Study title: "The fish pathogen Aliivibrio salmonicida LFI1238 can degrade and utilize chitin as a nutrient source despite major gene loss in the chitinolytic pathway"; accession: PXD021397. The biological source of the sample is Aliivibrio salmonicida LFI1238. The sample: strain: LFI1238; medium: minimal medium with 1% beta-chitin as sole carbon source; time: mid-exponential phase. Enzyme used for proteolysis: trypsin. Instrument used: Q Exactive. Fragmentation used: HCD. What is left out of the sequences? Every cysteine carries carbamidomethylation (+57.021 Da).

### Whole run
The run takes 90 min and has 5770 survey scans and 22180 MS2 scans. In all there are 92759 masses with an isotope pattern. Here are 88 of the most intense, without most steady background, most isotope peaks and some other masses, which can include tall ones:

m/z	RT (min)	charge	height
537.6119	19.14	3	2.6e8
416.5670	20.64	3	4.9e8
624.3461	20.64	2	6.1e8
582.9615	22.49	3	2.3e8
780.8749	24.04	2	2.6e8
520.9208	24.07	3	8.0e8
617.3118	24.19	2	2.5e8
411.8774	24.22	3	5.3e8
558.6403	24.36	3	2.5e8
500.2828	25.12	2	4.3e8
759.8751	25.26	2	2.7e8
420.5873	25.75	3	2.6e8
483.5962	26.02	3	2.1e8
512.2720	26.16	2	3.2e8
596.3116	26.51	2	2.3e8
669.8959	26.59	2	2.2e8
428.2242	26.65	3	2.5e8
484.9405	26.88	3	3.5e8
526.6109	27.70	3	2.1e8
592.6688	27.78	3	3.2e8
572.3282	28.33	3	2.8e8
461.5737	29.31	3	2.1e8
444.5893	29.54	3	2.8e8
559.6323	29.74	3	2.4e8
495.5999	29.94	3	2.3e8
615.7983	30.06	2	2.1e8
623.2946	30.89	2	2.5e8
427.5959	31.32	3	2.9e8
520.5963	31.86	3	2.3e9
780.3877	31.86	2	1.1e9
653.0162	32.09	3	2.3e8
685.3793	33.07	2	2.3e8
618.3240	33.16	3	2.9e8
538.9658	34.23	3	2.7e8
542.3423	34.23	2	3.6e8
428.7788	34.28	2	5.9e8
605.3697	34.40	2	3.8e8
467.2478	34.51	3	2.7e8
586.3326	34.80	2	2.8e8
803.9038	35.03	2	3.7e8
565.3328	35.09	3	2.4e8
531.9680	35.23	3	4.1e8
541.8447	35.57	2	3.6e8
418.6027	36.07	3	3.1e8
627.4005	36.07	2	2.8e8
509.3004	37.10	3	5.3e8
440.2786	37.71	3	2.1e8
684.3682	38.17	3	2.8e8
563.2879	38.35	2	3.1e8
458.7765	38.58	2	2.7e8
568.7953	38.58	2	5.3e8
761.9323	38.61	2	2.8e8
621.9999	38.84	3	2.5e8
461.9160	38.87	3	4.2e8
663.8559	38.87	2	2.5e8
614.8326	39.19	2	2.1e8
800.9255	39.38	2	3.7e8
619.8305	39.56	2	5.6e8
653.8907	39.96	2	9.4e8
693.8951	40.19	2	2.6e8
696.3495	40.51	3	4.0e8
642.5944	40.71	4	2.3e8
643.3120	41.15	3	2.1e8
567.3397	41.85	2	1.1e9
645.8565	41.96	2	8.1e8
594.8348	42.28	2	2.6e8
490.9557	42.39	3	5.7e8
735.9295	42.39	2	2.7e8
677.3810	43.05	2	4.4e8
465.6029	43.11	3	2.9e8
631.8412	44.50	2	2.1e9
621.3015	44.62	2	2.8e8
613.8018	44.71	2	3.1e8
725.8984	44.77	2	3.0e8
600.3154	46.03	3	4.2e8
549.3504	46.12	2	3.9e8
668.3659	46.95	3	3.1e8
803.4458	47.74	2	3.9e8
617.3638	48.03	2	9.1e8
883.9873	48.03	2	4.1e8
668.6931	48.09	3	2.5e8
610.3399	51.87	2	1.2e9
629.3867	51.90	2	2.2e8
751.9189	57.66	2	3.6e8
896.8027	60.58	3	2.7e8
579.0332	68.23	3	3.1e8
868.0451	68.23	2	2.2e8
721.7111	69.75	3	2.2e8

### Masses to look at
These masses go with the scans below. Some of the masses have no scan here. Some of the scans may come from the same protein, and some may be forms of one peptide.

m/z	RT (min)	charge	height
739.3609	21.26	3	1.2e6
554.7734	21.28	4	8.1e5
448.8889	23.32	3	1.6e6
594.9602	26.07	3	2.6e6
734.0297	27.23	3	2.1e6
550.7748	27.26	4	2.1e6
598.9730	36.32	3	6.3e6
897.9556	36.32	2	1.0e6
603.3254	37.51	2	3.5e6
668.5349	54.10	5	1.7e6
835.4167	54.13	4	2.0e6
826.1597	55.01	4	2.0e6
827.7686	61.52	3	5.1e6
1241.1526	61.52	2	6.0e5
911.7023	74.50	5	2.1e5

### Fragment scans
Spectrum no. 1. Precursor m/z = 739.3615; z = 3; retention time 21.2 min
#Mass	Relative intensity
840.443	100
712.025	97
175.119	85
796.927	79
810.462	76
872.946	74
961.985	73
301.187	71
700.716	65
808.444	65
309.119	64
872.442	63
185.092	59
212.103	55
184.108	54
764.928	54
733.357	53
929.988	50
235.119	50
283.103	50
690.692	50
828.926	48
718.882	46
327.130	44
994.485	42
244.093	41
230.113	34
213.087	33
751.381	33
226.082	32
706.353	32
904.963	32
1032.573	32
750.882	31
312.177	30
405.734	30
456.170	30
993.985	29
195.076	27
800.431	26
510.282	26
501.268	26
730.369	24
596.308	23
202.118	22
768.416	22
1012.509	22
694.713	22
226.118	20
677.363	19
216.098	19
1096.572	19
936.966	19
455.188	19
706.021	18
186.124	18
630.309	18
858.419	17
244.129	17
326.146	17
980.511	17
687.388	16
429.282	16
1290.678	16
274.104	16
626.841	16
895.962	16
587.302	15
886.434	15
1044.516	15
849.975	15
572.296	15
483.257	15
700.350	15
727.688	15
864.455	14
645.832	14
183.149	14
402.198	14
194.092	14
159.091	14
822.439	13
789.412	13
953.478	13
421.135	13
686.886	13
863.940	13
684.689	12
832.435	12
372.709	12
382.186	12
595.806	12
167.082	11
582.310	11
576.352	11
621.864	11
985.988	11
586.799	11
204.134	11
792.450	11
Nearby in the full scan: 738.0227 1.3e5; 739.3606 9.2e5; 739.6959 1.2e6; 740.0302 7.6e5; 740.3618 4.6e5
Assigned peaks:
840.443 → y14-CH4SO²⁺
175.119 → y1
796.927 → y13-CH4SO²⁺
872.946 → y14²⁺+i
961.985 → y16-CH4SO²⁺
872.442 → y14²⁺
212.103 → b2-H2O
733.357 → parent-H2O³⁺
828.926 → y13²⁺
718.882 → y11-CH4SO²⁺
327.130 → b3-NH3
994.485 → y16²⁺+i
230.113 → b2
213.087 → b2-NH3
751.381 → y11²⁺+i
904.963 → y15-CH4SO²⁺
1032.573 → y8-CH4SO
750.882 → y11²⁺
312.177 → y2
456.170 → b4-NH3
993.985 → y16²⁺
202.118 → a2
1012.509 → y17-CH4SO²⁺
226.118 → int. SGV-H2O
677.363 → y10²⁺
1096.572 → y8
936.966 → y15²⁺
455.188 → b4-H2O
244.129 → int. SGV
326.146 → b3-H2O
274.104 → int. ESG
626.841 → y9²⁺
886.434 → y6
1044.516 → y17²⁺
572.296 → y4
700.350 → y5
159.091 → W immonium
822.439 → y6-CH4SO
Leading candidate: QTNESGVM(ox)TRPIWQLM(ox)HR - very high
Source protein: DegT/DnrJ/EryC1/StrS aminotransferase (VSAL_I0171, B6EPC8)

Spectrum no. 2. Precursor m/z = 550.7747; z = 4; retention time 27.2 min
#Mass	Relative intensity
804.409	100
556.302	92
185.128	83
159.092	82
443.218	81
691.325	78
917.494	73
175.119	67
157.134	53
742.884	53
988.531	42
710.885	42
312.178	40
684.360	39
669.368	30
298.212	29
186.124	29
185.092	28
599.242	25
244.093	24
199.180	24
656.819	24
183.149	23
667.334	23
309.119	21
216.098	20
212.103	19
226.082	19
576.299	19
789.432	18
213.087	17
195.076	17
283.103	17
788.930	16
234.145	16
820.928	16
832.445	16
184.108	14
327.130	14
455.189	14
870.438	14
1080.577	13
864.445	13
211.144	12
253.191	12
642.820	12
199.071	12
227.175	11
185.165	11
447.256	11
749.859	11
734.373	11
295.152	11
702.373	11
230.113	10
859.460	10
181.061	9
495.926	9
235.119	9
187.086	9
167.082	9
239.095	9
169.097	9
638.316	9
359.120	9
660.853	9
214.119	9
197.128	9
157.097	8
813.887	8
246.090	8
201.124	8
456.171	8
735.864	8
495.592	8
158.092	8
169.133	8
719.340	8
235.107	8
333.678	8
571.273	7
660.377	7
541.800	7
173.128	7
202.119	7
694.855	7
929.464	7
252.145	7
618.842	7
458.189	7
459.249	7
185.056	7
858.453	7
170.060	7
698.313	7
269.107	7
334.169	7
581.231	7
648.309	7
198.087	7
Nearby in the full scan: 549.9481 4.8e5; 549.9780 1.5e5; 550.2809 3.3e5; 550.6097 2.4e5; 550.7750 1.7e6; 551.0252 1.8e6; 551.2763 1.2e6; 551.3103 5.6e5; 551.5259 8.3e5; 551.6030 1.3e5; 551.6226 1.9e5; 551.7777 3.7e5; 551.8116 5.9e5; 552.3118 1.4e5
Relative to scan 1, this peptide measures about 15.99 Da lighter. The peaks in common include scan 1's b2, y1 and y2. Moved by the same mass, divided by the ion's charge: that scan's y4 to 556.302, y5 to 684.360, y6 to 870.438, y8 to 1080.577, y9²⁺ to 618.842.
Assigned peaks:
556.302 → y4
159.092 → W immonium
443.218 → y3
175.119 → y1
742.884 → y11²⁺
710.885 → y11-CH4SO²⁺
312.178 → y2
684.360 → y5
669.368 → y10²⁺
599.242 → b6-H2O
656.819 → b12-H2O²⁺
667.334 → y5-NH3
212.103 → b2-H2O
789.432 → y13-CH4SO²⁺+i
213.087 → b2-NH3
788.930 → y13-CH4SO²⁺
820.928 → y13²⁺
832.445 → y14-CH4SO²⁺
327.130 → b3-NH3
455.189 → b4-H2O
870.438 → y6
1080.577 → y8
864.445 → y14²⁺
749.859 → b13-H2O²⁺
734.373 → y11-NH3²⁺
295.152 → y2-NH3
230.113 → b2
495.926 → y11³⁺+i
660.853 → y10-NH3²⁺
813.887 → b14-H2O²⁺
456.171 → b4-NH3
495.592 → y11³⁺
158.092 → y1-NH3
202.119 → a2
618.842 → y9²⁺
698.313 → b7-H2O
334.169 → y5-NH3²⁺
Leading candidate: QTNESGVM(ox)TRPIWQLMHR - very high
Source protein: DegT/DnrJ/EryC1/StrS aminotransferase (VSAL_I0171, B6EPC8)

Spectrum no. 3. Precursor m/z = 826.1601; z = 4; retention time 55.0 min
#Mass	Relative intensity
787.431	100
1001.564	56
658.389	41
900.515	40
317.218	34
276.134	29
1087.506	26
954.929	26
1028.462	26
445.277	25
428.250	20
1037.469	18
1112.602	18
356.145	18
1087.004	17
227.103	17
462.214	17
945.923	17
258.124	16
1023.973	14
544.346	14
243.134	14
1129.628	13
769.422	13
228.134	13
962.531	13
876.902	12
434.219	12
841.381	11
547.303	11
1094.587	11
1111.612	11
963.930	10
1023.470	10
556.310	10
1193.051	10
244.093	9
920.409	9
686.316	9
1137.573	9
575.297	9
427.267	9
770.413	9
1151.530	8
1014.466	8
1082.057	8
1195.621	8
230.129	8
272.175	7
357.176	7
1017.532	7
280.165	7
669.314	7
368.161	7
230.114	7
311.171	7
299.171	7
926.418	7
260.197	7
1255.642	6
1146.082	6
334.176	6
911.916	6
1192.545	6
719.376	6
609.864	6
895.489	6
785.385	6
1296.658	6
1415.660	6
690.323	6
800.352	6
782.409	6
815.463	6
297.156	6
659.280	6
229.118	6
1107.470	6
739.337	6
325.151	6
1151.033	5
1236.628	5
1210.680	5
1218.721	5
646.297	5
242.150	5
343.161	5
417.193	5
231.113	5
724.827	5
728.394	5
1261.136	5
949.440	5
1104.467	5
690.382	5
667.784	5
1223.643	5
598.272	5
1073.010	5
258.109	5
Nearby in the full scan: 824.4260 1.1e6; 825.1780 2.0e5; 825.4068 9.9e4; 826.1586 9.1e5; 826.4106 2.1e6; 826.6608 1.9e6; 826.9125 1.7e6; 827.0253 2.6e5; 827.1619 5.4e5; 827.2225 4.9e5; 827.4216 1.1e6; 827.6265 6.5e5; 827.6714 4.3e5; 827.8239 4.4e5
Assigned peaks:
787.431 → y7
1001.564 → y9
658.389 → y6
900.515 → y8
317.218 → y3
276.134 → b3
1087.506 → b20²⁺+i
954.929 → b18-H2O²⁺
1028.462 → b19-H2O²⁺
445.277 → y4
428.250 → y4-NH3
1037.469 → b19²⁺
1112.602 → y10-NH3
1087.004 → b20²⁺
462.214 → b4
258.124 → b3-H2O
544.346 → y5
243.134 → int. IE
1129.628 → y10
769.422 → y7-H2O
228.134 → int. VQ
876.902 → b16²⁺
434.219 → a4
841.381 → b15²⁺
547.303 → a5
1111.612 → y10-H2O
963.930 → b18²⁺
556.310 → y10-H2O²⁺
1193.051 → b22-NH3²⁺
244.093 → int. EN
575.297 → b5
427.267 → y4-H2O
1151.530 → b21²⁺+i
357.176 → int. IEN
230.114 → int. QT
299.171 → int. QGL
260.197 → y2
334.176 → int. SFV
1192.545 → b22-H2O²⁺
1415.660 → b13
690.323 → b6
229.118 → int. LD
325.151 → int. ENV-H2O
1151.033 → b21²⁺
1210.680 → y11-H2O
343.161 → int. ENV
949.440 → b9
Leading candidate: GFAWLDTGTHESLHEASSFVQTIENVQGLK - very high
Source protein: a variant or close relative of Glucose-1-phosphate thymidylyltransferase (rmlA, B6EPD6)

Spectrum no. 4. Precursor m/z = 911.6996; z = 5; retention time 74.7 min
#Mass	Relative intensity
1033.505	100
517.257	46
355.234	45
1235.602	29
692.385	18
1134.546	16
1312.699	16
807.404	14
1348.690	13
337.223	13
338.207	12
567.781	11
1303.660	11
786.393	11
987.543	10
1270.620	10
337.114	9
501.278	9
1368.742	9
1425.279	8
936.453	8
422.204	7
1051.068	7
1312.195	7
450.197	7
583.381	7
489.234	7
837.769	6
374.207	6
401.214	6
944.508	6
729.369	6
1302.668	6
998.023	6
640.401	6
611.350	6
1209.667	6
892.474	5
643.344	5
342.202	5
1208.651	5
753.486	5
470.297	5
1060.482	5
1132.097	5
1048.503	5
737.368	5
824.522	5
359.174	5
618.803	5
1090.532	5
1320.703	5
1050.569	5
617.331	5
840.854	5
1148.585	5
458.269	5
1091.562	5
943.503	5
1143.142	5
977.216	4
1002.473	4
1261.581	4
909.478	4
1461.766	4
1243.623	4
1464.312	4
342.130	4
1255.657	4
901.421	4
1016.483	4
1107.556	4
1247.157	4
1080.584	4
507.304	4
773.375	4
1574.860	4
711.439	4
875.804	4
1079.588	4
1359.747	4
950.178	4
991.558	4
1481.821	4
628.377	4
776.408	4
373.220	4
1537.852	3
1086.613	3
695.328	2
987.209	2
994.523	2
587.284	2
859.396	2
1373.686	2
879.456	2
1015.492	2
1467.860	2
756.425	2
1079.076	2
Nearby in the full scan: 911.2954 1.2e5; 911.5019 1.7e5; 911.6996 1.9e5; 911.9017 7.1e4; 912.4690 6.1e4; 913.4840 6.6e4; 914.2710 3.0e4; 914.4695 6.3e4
Assigned peaks:
1033.505 → y9
517.257 → y9²⁺
355.234 → b3
1235.602 → y11
692.385 → y6
1134.546 → y10
807.404 → y7
1348.690 → y12
337.223 → b3-H2O
338.207 → b3-NH3
567.781 → y10²⁺
936.453 → y8
1051.068 → y19²⁺
489.234 → int. PIYD
374.207 → int. PIY
643.344 → int. PISTLM
342.202 → int. DIL
1208.651 → y22²⁺
470.297 → int. IKDI
617.331 → int. PIYDK
1143.142 → y21²⁺
909.478 → b15-NH3²⁺
1461.766 → b12
1464.312 → y27²⁺
342.130 → int. PED
1016.483 → y9-NH3
507.304 → y4
1574.860 → y14
1086.613 → y20²⁺
1015.492 → y9-H2O
Leading candidate: QLLPIYDKPM(ox)VFYPISTLMLAGIKDILIITTPEDNAGFKR selected as M+3 - high
Source protein: Glucose-1-phosphate thymidylyltransferase (rmlA, B6EPD6)

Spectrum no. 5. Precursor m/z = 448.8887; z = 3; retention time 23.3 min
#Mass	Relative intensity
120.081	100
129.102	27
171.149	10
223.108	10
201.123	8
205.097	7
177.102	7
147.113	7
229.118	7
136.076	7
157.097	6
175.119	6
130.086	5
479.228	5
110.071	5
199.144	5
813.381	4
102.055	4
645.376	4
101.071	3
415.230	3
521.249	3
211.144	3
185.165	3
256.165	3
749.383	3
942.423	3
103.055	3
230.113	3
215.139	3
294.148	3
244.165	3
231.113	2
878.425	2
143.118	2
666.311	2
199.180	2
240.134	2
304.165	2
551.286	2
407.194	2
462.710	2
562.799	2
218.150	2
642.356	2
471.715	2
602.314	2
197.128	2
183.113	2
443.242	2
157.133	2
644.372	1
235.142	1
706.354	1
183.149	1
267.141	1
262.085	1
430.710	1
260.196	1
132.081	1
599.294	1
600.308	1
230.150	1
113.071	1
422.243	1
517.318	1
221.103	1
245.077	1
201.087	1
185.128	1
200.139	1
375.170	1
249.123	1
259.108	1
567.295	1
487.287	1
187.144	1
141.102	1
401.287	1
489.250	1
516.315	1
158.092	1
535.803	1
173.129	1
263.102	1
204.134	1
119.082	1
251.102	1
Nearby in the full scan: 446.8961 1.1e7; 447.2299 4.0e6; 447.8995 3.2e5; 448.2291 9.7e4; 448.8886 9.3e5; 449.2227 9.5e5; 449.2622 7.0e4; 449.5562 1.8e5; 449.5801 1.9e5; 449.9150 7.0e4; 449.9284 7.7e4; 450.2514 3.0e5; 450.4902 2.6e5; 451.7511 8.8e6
Assigned peaks:
120.081 → F immonium
129.102 → y1-H2O
171.149 → int. VV-CO
201.123 → int. VE-CO
205.097 → b2
177.102 → a2
147.113 → y1
229.118 → int. VE
157.097 → int. GV
130.086 → y1-NH3
199.144 → int. VV
813.381 → y6
102.055 → E immonium
521.249 → y8²⁺
256.165 → int. GVV
749.383 → y6-CH4SO
942.423 → y7
294.148 → y2
878.425 → y7-CH4SO
666.311 → y5
304.165 → b3
551.286 → y4
407.194 → y6²⁺
462.710 → y7-H2O²⁺
471.715 → y7²⁺
602.314 → y5-CH4SO
267.141 → y4-H2O²⁺
599.294 → y10²⁺
230.150 → y2-CH4SO
422.243 → y3
245.077 → int. DE
567.295 → y10-CH4SO²⁺
487.287 → y4-CH4SO
489.250 → y8-CH4SO²⁺
263.102 → int. FD
Leading candidate: FGVVEFDEKM(ox)K - very high
Source protein: Glucose-1-phosphate thymidylyltransferase (rmlA, B6EPD6)

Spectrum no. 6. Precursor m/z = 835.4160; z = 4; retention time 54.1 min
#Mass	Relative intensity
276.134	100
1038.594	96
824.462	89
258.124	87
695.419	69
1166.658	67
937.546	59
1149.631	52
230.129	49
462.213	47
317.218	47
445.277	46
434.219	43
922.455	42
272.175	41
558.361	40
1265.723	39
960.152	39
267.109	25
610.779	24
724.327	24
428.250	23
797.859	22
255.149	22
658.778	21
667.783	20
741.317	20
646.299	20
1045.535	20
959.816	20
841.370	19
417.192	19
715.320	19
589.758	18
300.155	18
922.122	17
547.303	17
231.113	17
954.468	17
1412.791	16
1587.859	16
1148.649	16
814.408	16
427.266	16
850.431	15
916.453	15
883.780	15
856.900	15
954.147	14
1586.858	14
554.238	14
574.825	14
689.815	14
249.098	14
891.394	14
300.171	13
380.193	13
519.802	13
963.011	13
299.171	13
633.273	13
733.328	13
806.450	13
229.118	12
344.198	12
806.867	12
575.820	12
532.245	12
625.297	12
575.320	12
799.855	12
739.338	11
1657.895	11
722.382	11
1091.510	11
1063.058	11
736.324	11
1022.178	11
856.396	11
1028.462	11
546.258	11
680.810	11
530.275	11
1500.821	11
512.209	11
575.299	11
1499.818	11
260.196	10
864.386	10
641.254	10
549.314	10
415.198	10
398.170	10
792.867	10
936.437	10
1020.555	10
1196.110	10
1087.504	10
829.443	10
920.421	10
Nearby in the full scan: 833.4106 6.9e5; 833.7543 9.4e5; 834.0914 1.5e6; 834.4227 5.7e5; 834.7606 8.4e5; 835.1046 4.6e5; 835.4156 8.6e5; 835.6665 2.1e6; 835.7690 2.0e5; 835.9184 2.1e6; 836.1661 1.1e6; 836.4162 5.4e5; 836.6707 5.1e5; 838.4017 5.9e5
Assigned peaks:
276.134 → b3
1038.594 → y9
824.462 → y7
258.124 → b3-H2O
695.419 → y6
1166.658 → y10
937.546 → y8
1149.631 → y10-NH3
462.213 → b4
317.218 → y3
445.277 → y4
434.219 → a4
922.455 → y25³⁺+i
272.175 → int. WL-CO
558.361 → y5
1265.723 → y11
960.152 → y26³⁺+i
267.109 → int. HE
428.250 → y4-NH3
959.816 → y26³⁺
922.122 → y25³⁺
547.303 → a5
1412.791 → y12
1587.859 → y14+i
1148.649 → y10-H2O
427.266 → y4-H2O
883.780 → y24³⁺
1586.858 → y14
574.825 → y10-H2O²⁺
249.098 → int. HE-H2O
300.171 → int. WL
380.193 → int. LHE
519.802 → y9²⁺
299.171 → int. IQG
806.450 → y7-H2O
229.118 → int. LD
575.820 → y10-NH3²⁺+i
575.320 → y10-NH3²⁺
1657.895 → y15
1028.462 → b19-H2O²⁺
1500.821 → y13+i
575.299 → b5
1499.818 → y13
260.196 → y2
415.198 → int. WLD
829.443 → y15²⁺
920.421 → b17²⁺
Leading candidate: GFAWLDTGTHESLHEASSFVQTIEHIQGLK - very high
Source protein: Glucose-1-phosphate thymidylyltransferase (rmlA, B6EPD6)

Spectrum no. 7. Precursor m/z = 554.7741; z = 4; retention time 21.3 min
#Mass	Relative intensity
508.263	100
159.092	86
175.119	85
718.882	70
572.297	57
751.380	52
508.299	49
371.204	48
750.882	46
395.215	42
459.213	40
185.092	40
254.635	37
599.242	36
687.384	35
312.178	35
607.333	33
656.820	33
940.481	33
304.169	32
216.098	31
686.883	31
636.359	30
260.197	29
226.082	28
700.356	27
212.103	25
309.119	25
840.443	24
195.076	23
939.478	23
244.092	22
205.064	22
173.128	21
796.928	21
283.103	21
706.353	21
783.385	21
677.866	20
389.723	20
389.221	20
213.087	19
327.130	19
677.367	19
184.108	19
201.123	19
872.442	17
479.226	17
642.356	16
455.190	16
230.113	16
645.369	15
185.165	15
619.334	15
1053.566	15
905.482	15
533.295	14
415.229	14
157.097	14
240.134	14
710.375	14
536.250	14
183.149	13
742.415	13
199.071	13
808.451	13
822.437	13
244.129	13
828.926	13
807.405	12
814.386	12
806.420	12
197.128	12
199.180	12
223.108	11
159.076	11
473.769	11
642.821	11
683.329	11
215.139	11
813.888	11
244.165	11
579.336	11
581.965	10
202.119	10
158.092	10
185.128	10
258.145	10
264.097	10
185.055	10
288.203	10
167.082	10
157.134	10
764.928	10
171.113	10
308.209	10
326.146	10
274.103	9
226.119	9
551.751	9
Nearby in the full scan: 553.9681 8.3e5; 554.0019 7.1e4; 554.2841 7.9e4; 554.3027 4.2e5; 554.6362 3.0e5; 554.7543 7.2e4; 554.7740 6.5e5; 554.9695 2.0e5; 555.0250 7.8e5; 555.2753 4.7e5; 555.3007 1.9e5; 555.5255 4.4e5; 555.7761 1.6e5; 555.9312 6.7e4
Same neutral mass as scan 1, in a different charge state and at about the same time. Recurring here: scan 1's y1, y2, y4, y5, y10²⁺, y11²⁺, y13²⁺ and y14²⁺.
Assigned peaks:
159.092 → W immonium
175.119 → y1
718.882 → y11-CH4SO²⁺
572.297 → y4
751.380 → y11²⁺+i
508.299 → y4-CH4SO
750.882 → y11²⁺
395.215 → y3-CH4SO
459.213 → y3
599.242 → b6-H2O
312.178 → y2
656.820 → b12-H2O²⁺
636.359 → y5-CH4SO
700.356 → y5
212.103 → b2-H2O
840.443 → y14-CH4SO²⁺
796.928 → y13-CH4SO²⁺
677.866 → y10²⁺+i
213.087 → b2-NH3
327.130 → b3-NH3
677.367 → y10²⁺
872.442 → y14²⁺
455.190 → b4-H2O
230.113 → b2
645.369 → y10-CH4SO²⁺
822.437 → y6-CH4SO
244.129 → int. SGV
828.926 → y13²⁺
814.386 → b14-NH3²⁺
683.329 → y5-NH3
813.888 → b14-H2O²⁺
581.965 → y14³⁺
202.119 → a2
158.092 → y1-NH3
326.146 → b3-H2O
274.103 → int. ESG
226.119 → int. SGV-H2O
551.751 → b10-H2O²⁺
Leading candidate: QTNESGVM(ox)TRPIWQLM(ox)HR - very high
Source protein: DegT/DnrJ/EryC1/StrS aminotransferase (VSAL_I0171, B6EPC8)
Further peaks fit a co-eluting peptide: RVDHVIGVSYSADLK [z=3] - y2 260.197, b3 371.204, b4 508.263, y5 533.295, b5 607.333, y7 783.385, y9 939.478

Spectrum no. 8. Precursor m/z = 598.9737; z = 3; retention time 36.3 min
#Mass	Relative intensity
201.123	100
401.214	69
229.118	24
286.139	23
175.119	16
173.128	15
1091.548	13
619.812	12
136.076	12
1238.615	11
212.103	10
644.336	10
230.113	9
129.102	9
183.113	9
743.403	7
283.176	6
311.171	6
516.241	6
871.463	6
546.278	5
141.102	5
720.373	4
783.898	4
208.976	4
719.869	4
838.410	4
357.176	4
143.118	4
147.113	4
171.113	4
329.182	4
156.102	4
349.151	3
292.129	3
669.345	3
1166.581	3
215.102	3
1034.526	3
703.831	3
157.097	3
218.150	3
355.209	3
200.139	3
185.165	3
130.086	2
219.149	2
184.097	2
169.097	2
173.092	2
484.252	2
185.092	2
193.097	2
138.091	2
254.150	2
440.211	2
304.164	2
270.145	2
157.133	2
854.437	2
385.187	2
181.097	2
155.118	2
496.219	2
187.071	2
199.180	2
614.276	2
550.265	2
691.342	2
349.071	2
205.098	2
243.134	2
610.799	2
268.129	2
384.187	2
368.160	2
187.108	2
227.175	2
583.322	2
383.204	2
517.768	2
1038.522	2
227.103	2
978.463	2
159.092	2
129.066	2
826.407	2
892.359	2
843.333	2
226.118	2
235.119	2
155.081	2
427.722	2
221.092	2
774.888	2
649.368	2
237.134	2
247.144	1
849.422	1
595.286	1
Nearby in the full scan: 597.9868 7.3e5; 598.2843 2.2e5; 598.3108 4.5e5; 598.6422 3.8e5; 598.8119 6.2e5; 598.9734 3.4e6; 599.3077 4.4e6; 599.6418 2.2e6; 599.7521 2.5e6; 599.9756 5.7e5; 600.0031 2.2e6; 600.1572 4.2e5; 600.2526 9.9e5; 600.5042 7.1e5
Assigned peaks:
201.123 → a2
401.214 → y3
229.118 → b2
286.139 → b3
175.119 → y1
1091.548 → y9
619.812 → y10²⁺
136.076 → Y immonium
1238.615 → y10
212.103 → int. GAT-H2O
644.336 → y5
230.113 → int. GAT
743.403 → y6
516.241 → y4
871.463 → y7
546.278 → y9²⁺
720.373 → y12²⁺+i
783.898 → y14²⁺
719.869 → y12²⁺
357.176 → b4
143.118 → int. LG-CO
171.113 → int. LG
329.182 → a4
349.151 → int. GYQ
292.129 → int. YQ
669.345 → y11²⁺
1034.526 → y8
219.149 → int. VF-CO
173.092 → int. AT
193.097 → int. GY-CO
440.211 → b5-H2O
304.164 → y2
854.437 → y7-NH3
496.219 → int. FGYQ
205.098 → int. FG
268.129 → b3-H2O
384.187 → y3-NH3
368.160 → int. FGY
383.204 → y3-H2O
517.768 → y8²⁺
227.103 → int. PE
129.066 → int. GA
155.081 → int. AT-H2O
427.722 → y7-NH3²⁺
221.092 → int. GY
774.888 → y14-H2O²⁺
247.144 → int. VF
Leading candidate: DLGATVFGYQVKDPER - very high
Source protein: Glucose-1-phosphate thymidylyltransferase (rmlA, B6EPD6)

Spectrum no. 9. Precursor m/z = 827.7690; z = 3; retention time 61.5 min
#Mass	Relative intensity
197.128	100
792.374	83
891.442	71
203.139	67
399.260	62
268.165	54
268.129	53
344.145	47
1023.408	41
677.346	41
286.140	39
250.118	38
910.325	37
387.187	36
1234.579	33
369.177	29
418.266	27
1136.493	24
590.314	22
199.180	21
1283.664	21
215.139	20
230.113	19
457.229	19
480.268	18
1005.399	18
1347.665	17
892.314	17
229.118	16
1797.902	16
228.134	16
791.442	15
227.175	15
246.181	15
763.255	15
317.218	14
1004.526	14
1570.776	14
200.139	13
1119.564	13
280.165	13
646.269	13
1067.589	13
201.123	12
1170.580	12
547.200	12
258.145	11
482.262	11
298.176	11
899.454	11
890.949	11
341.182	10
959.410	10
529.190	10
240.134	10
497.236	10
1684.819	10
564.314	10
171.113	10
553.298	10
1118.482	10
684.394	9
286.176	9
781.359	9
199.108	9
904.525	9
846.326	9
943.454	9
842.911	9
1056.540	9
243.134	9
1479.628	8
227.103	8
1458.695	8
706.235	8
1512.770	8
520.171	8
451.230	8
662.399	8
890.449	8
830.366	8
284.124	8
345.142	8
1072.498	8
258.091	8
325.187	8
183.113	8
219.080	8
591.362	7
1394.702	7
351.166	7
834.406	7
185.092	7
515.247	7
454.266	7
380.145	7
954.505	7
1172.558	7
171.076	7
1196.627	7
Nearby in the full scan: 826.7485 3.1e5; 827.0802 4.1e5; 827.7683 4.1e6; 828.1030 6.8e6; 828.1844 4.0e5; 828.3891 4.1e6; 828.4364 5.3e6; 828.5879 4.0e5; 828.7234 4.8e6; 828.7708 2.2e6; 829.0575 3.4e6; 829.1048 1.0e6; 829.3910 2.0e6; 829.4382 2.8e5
Assigned peaks:
203.139 → y2
399.260 → y4
268.165 → int. PVA
268.129 → b3-H2O
286.140 → b3
387.187 → b4
369.177 → b4-H2O
1797.902 → b16
1570.776 → b14
280.165 → int. LPS-H2O
258.145 → a3
482.262 → int. PSTPV
298.176 → int. LPS
899.454 → b16²⁺
890.949 → b16-NH3²⁺
497.236 → b5-H2O
1684.819 → b15
553.298 → int. PSTPVA
684.394 → y7
842.911 → b15²⁺
451.230 → int. IEAH
890.449 → b16-H2O²⁺
345.142 → int. QSE
325.187 → int. NLP
834.406 → b15-NH3²⁺
515.247 → b5
380.145 → int. SEY
Leading candidate: GDLTQSEYIEAHLINLPSTPVAL - high
Source protein: DegT/DnrJ/EryC1/StrS aminotransferase (VSAL_I0171, B6EPC8)
Further peaks fit a co-eluting peptide: AM(ox)EGDGEGFIIIDDLVDSGDTAVK [z=3] - b2 219.080, y2 246.181, y3 317.218, y4 418.266, b5 520.171, y6 590.314, y7 677.346, b7 706.235, b8 763.255, y8 792.374, y9 891.442, b9 910.325, y10 1004.526, b10 1023.408, b11 1136.493, y12 1234.579, y13 1347.665, b14 1479.628

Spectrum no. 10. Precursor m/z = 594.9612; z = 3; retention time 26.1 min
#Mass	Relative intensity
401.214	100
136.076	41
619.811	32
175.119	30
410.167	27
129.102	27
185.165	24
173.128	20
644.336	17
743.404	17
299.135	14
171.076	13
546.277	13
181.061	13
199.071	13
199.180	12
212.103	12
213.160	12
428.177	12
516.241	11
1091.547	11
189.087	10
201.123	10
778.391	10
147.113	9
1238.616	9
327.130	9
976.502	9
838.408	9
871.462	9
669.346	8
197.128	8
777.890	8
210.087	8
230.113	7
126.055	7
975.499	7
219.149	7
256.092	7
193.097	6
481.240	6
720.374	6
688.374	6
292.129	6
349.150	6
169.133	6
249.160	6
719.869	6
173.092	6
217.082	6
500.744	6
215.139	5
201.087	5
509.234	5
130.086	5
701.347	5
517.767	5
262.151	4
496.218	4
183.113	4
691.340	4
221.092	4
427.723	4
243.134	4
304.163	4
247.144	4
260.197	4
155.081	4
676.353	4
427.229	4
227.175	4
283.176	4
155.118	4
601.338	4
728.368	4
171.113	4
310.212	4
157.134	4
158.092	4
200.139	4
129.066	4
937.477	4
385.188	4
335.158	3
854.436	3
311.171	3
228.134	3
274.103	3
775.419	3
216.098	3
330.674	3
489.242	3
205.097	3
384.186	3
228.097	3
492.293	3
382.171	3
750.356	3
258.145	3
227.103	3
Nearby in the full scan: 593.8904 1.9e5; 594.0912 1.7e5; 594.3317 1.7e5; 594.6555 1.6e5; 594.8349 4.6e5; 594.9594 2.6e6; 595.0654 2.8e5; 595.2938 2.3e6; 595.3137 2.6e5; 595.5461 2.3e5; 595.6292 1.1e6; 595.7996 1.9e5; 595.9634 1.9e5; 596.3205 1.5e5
Assigned peaks:
401.214 → y3
136.076 → Y immonium
619.811 → y10²⁺
175.119 → y1
173.128 → int. TV-CO
644.336 → y5
743.404 → y6
546.277 → y9²⁺
199.071 → b2-H2O
212.103 → int. GAT-H2O
428.177 → b5-H2O
516.241 → y4
1091.547 → y9
189.087 → a2
201.123 → int. TV
1238.616 → y10
327.130 → b4-H2O
871.462 → y7
669.346 → y11²⁺
230.113 → int. GAT
219.149 → int. VF-CO
256.092 → b3-H2O
193.097 → int. GY-CO
720.374 → y12²⁺+i
292.129 → int. YQ
349.150 → int. GYQ
719.869 → y12²⁺
173.092 → int. AT
217.082 → b2
517.767 → y8²⁺
496.218 → int. FGYQ
183.113 → int. TV-H2O
221.092 → int. GY
427.723 → y7-NH3²⁺
304.163 → y2
247.144 → int. VF
155.081 → int. AT-H2O
427.229 → y7-H2O²⁺
158.092 → y1-NH3
200.139 → int. QV-CO
129.066 → int. GA
854.436 → y7-NH3
228.134 → int. QV
274.103 → b3
216.098 → int. SGA
205.097 → int. FG
384.186 → y3-NH3
227.103 → int. PE
Leading candidate: ESGATVFGYQVKDPER - very high
Source protein: a variant or close relative of Glucose-1-phosphate thymidylyltransferase (rmlA, B6EPD6)

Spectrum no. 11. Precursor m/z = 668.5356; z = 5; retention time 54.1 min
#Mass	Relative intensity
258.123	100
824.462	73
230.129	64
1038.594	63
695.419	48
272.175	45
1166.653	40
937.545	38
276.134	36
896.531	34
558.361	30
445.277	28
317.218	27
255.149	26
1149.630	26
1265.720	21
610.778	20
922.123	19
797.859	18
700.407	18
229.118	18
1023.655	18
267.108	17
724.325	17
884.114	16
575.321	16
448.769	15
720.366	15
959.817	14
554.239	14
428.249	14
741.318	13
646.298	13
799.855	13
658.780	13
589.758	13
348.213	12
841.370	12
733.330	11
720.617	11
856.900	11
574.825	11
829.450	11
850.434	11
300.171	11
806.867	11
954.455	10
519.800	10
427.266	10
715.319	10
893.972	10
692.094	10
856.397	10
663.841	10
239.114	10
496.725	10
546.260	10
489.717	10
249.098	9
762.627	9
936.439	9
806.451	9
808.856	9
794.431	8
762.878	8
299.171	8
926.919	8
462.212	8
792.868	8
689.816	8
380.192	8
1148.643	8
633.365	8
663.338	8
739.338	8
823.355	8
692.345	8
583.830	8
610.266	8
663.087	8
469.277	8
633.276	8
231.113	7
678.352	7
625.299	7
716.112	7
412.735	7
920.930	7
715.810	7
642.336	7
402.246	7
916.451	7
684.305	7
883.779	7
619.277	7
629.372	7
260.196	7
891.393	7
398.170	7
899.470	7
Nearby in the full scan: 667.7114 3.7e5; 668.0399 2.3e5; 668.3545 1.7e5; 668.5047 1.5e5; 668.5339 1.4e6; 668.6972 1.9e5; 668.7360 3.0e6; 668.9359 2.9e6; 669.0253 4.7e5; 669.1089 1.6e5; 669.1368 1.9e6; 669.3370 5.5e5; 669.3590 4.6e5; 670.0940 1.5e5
Same neutral mass as scan 6, at another charge and at about the same time. The peaks in common include that scan's y9, y9²⁺, y10, y11, y15²⁺, y24³⁺, y25³⁺ and y26³⁺.
Assigned peaks:
258.123 → b3-H2O
824.462 → y7
1038.594 → y9
695.419 → y6
272.175 → int. WL-CO
1166.653 → y10
937.545 → y8
276.134 → b3
558.361 → y5
445.277 → y4
317.218 → y3
1149.630 → y10-NH3
1265.720 → y11
922.123 → y25³⁺
229.118 → int. LD
267.108 → int. HE
884.114 → y24³⁺+i
575.321 → y10-NH3²⁺
959.817 → y26³⁺
428.249 → y4-NH3
348.213 → y6²⁺
574.825 → y10-H2O²⁺
829.450 → y15²⁺
300.171 → int. WL
519.800 → y9²⁺
427.266 → y4-H2O
893.972 → y16²⁺
239.114 → int. TH
249.098 → int. HE-H2O
806.451 → y7-H2O
299.171 → int. IQG
462.212 → b4
380.192 → int. LHE
1148.643 → y10-H2O
633.365 → y11²⁺
583.830 → y10²⁺
469.277 → y8²⁺
412.735 → y7²⁺
883.779 → y24³⁺
260.196 → y2
Leading candidate: GFAWLDTGTHESLHEASSFVQTIEHIQGLK - very high
Source protein: Glucose-1-phosphate thymidylyltransferase (rmlA, B6EPD6)

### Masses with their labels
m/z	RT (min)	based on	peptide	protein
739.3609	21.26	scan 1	QTNESGVM(ox)TRPIWQLM(ox)HR	DegT/DnrJ/EryC1/StrS aminotransferase (B6EPC8)
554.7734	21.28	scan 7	QTNESGVM(ox)TRPIWQLM(ox)HR	DegT/DnrJ/EryC1/StrS aminotransferase (B6EPC8)
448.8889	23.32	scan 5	FGVVEFDEKM(ox)K	rmlA
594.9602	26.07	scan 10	ESGATVFGYQVKDPER	a variant or close relative of rmlA
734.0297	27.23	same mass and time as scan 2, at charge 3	QTNESGVM(ox)TRPIWQLMHR	DegT/DnrJ/EryC1/StrS aminotransferase (B6EPC8)
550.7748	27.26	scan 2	QTNESGVM(ox)TRPIWQLMHR	DegT/DnrJ/EryC1/StrS aminotransferase (B6EPC8)
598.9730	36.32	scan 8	DLGATVFGYQVKDPER	rmlA
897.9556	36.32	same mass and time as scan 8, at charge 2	DLGATVFGYQVKDPER	rmlA
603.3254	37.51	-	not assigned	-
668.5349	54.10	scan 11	GFAWLDTGTHESLHEASSFVQTIEHIQGLK	rmlA
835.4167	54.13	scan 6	GFAWLDTGTHESLHEASSFVQTIEHIQGLK	rmlA
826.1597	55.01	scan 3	GFAWLDTGTHESLHEASSFVQTIENVQGLK	a variant or close relative of rmlA
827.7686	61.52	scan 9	GDLTQSEYIEAHLINLPSTPVAL	DegT/DnrJ/EryC1/StrS aminotransferase (B6EPC8)
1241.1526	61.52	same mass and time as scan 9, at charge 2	GDLTQSEYIEAHLINLPSTPVAL	DegT/DnrJ/EryC1/StrS aminotransferase (B6EPC8)
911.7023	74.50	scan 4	QLLPIYDKPM(ox)VFYPISTLMLAGIKDILIITTPEDNAGFKR selected as M+3	rmlA

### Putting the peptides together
- Scans 1, 2, 7 and 9: 2 peptides of DegT/DnrJ/EryC1/StrS aminotransferase (VSAL_I0171, B6EPC8). These scans cover residues 332-349 and 359-381 of its 381 residues.
- Scans 3, 4, 5, 6, 8, 10 and 11: 6 peptides of Glucose-1-phosphate thymidylyltransferase (rmlA, B6EPD6) or of its close relatives.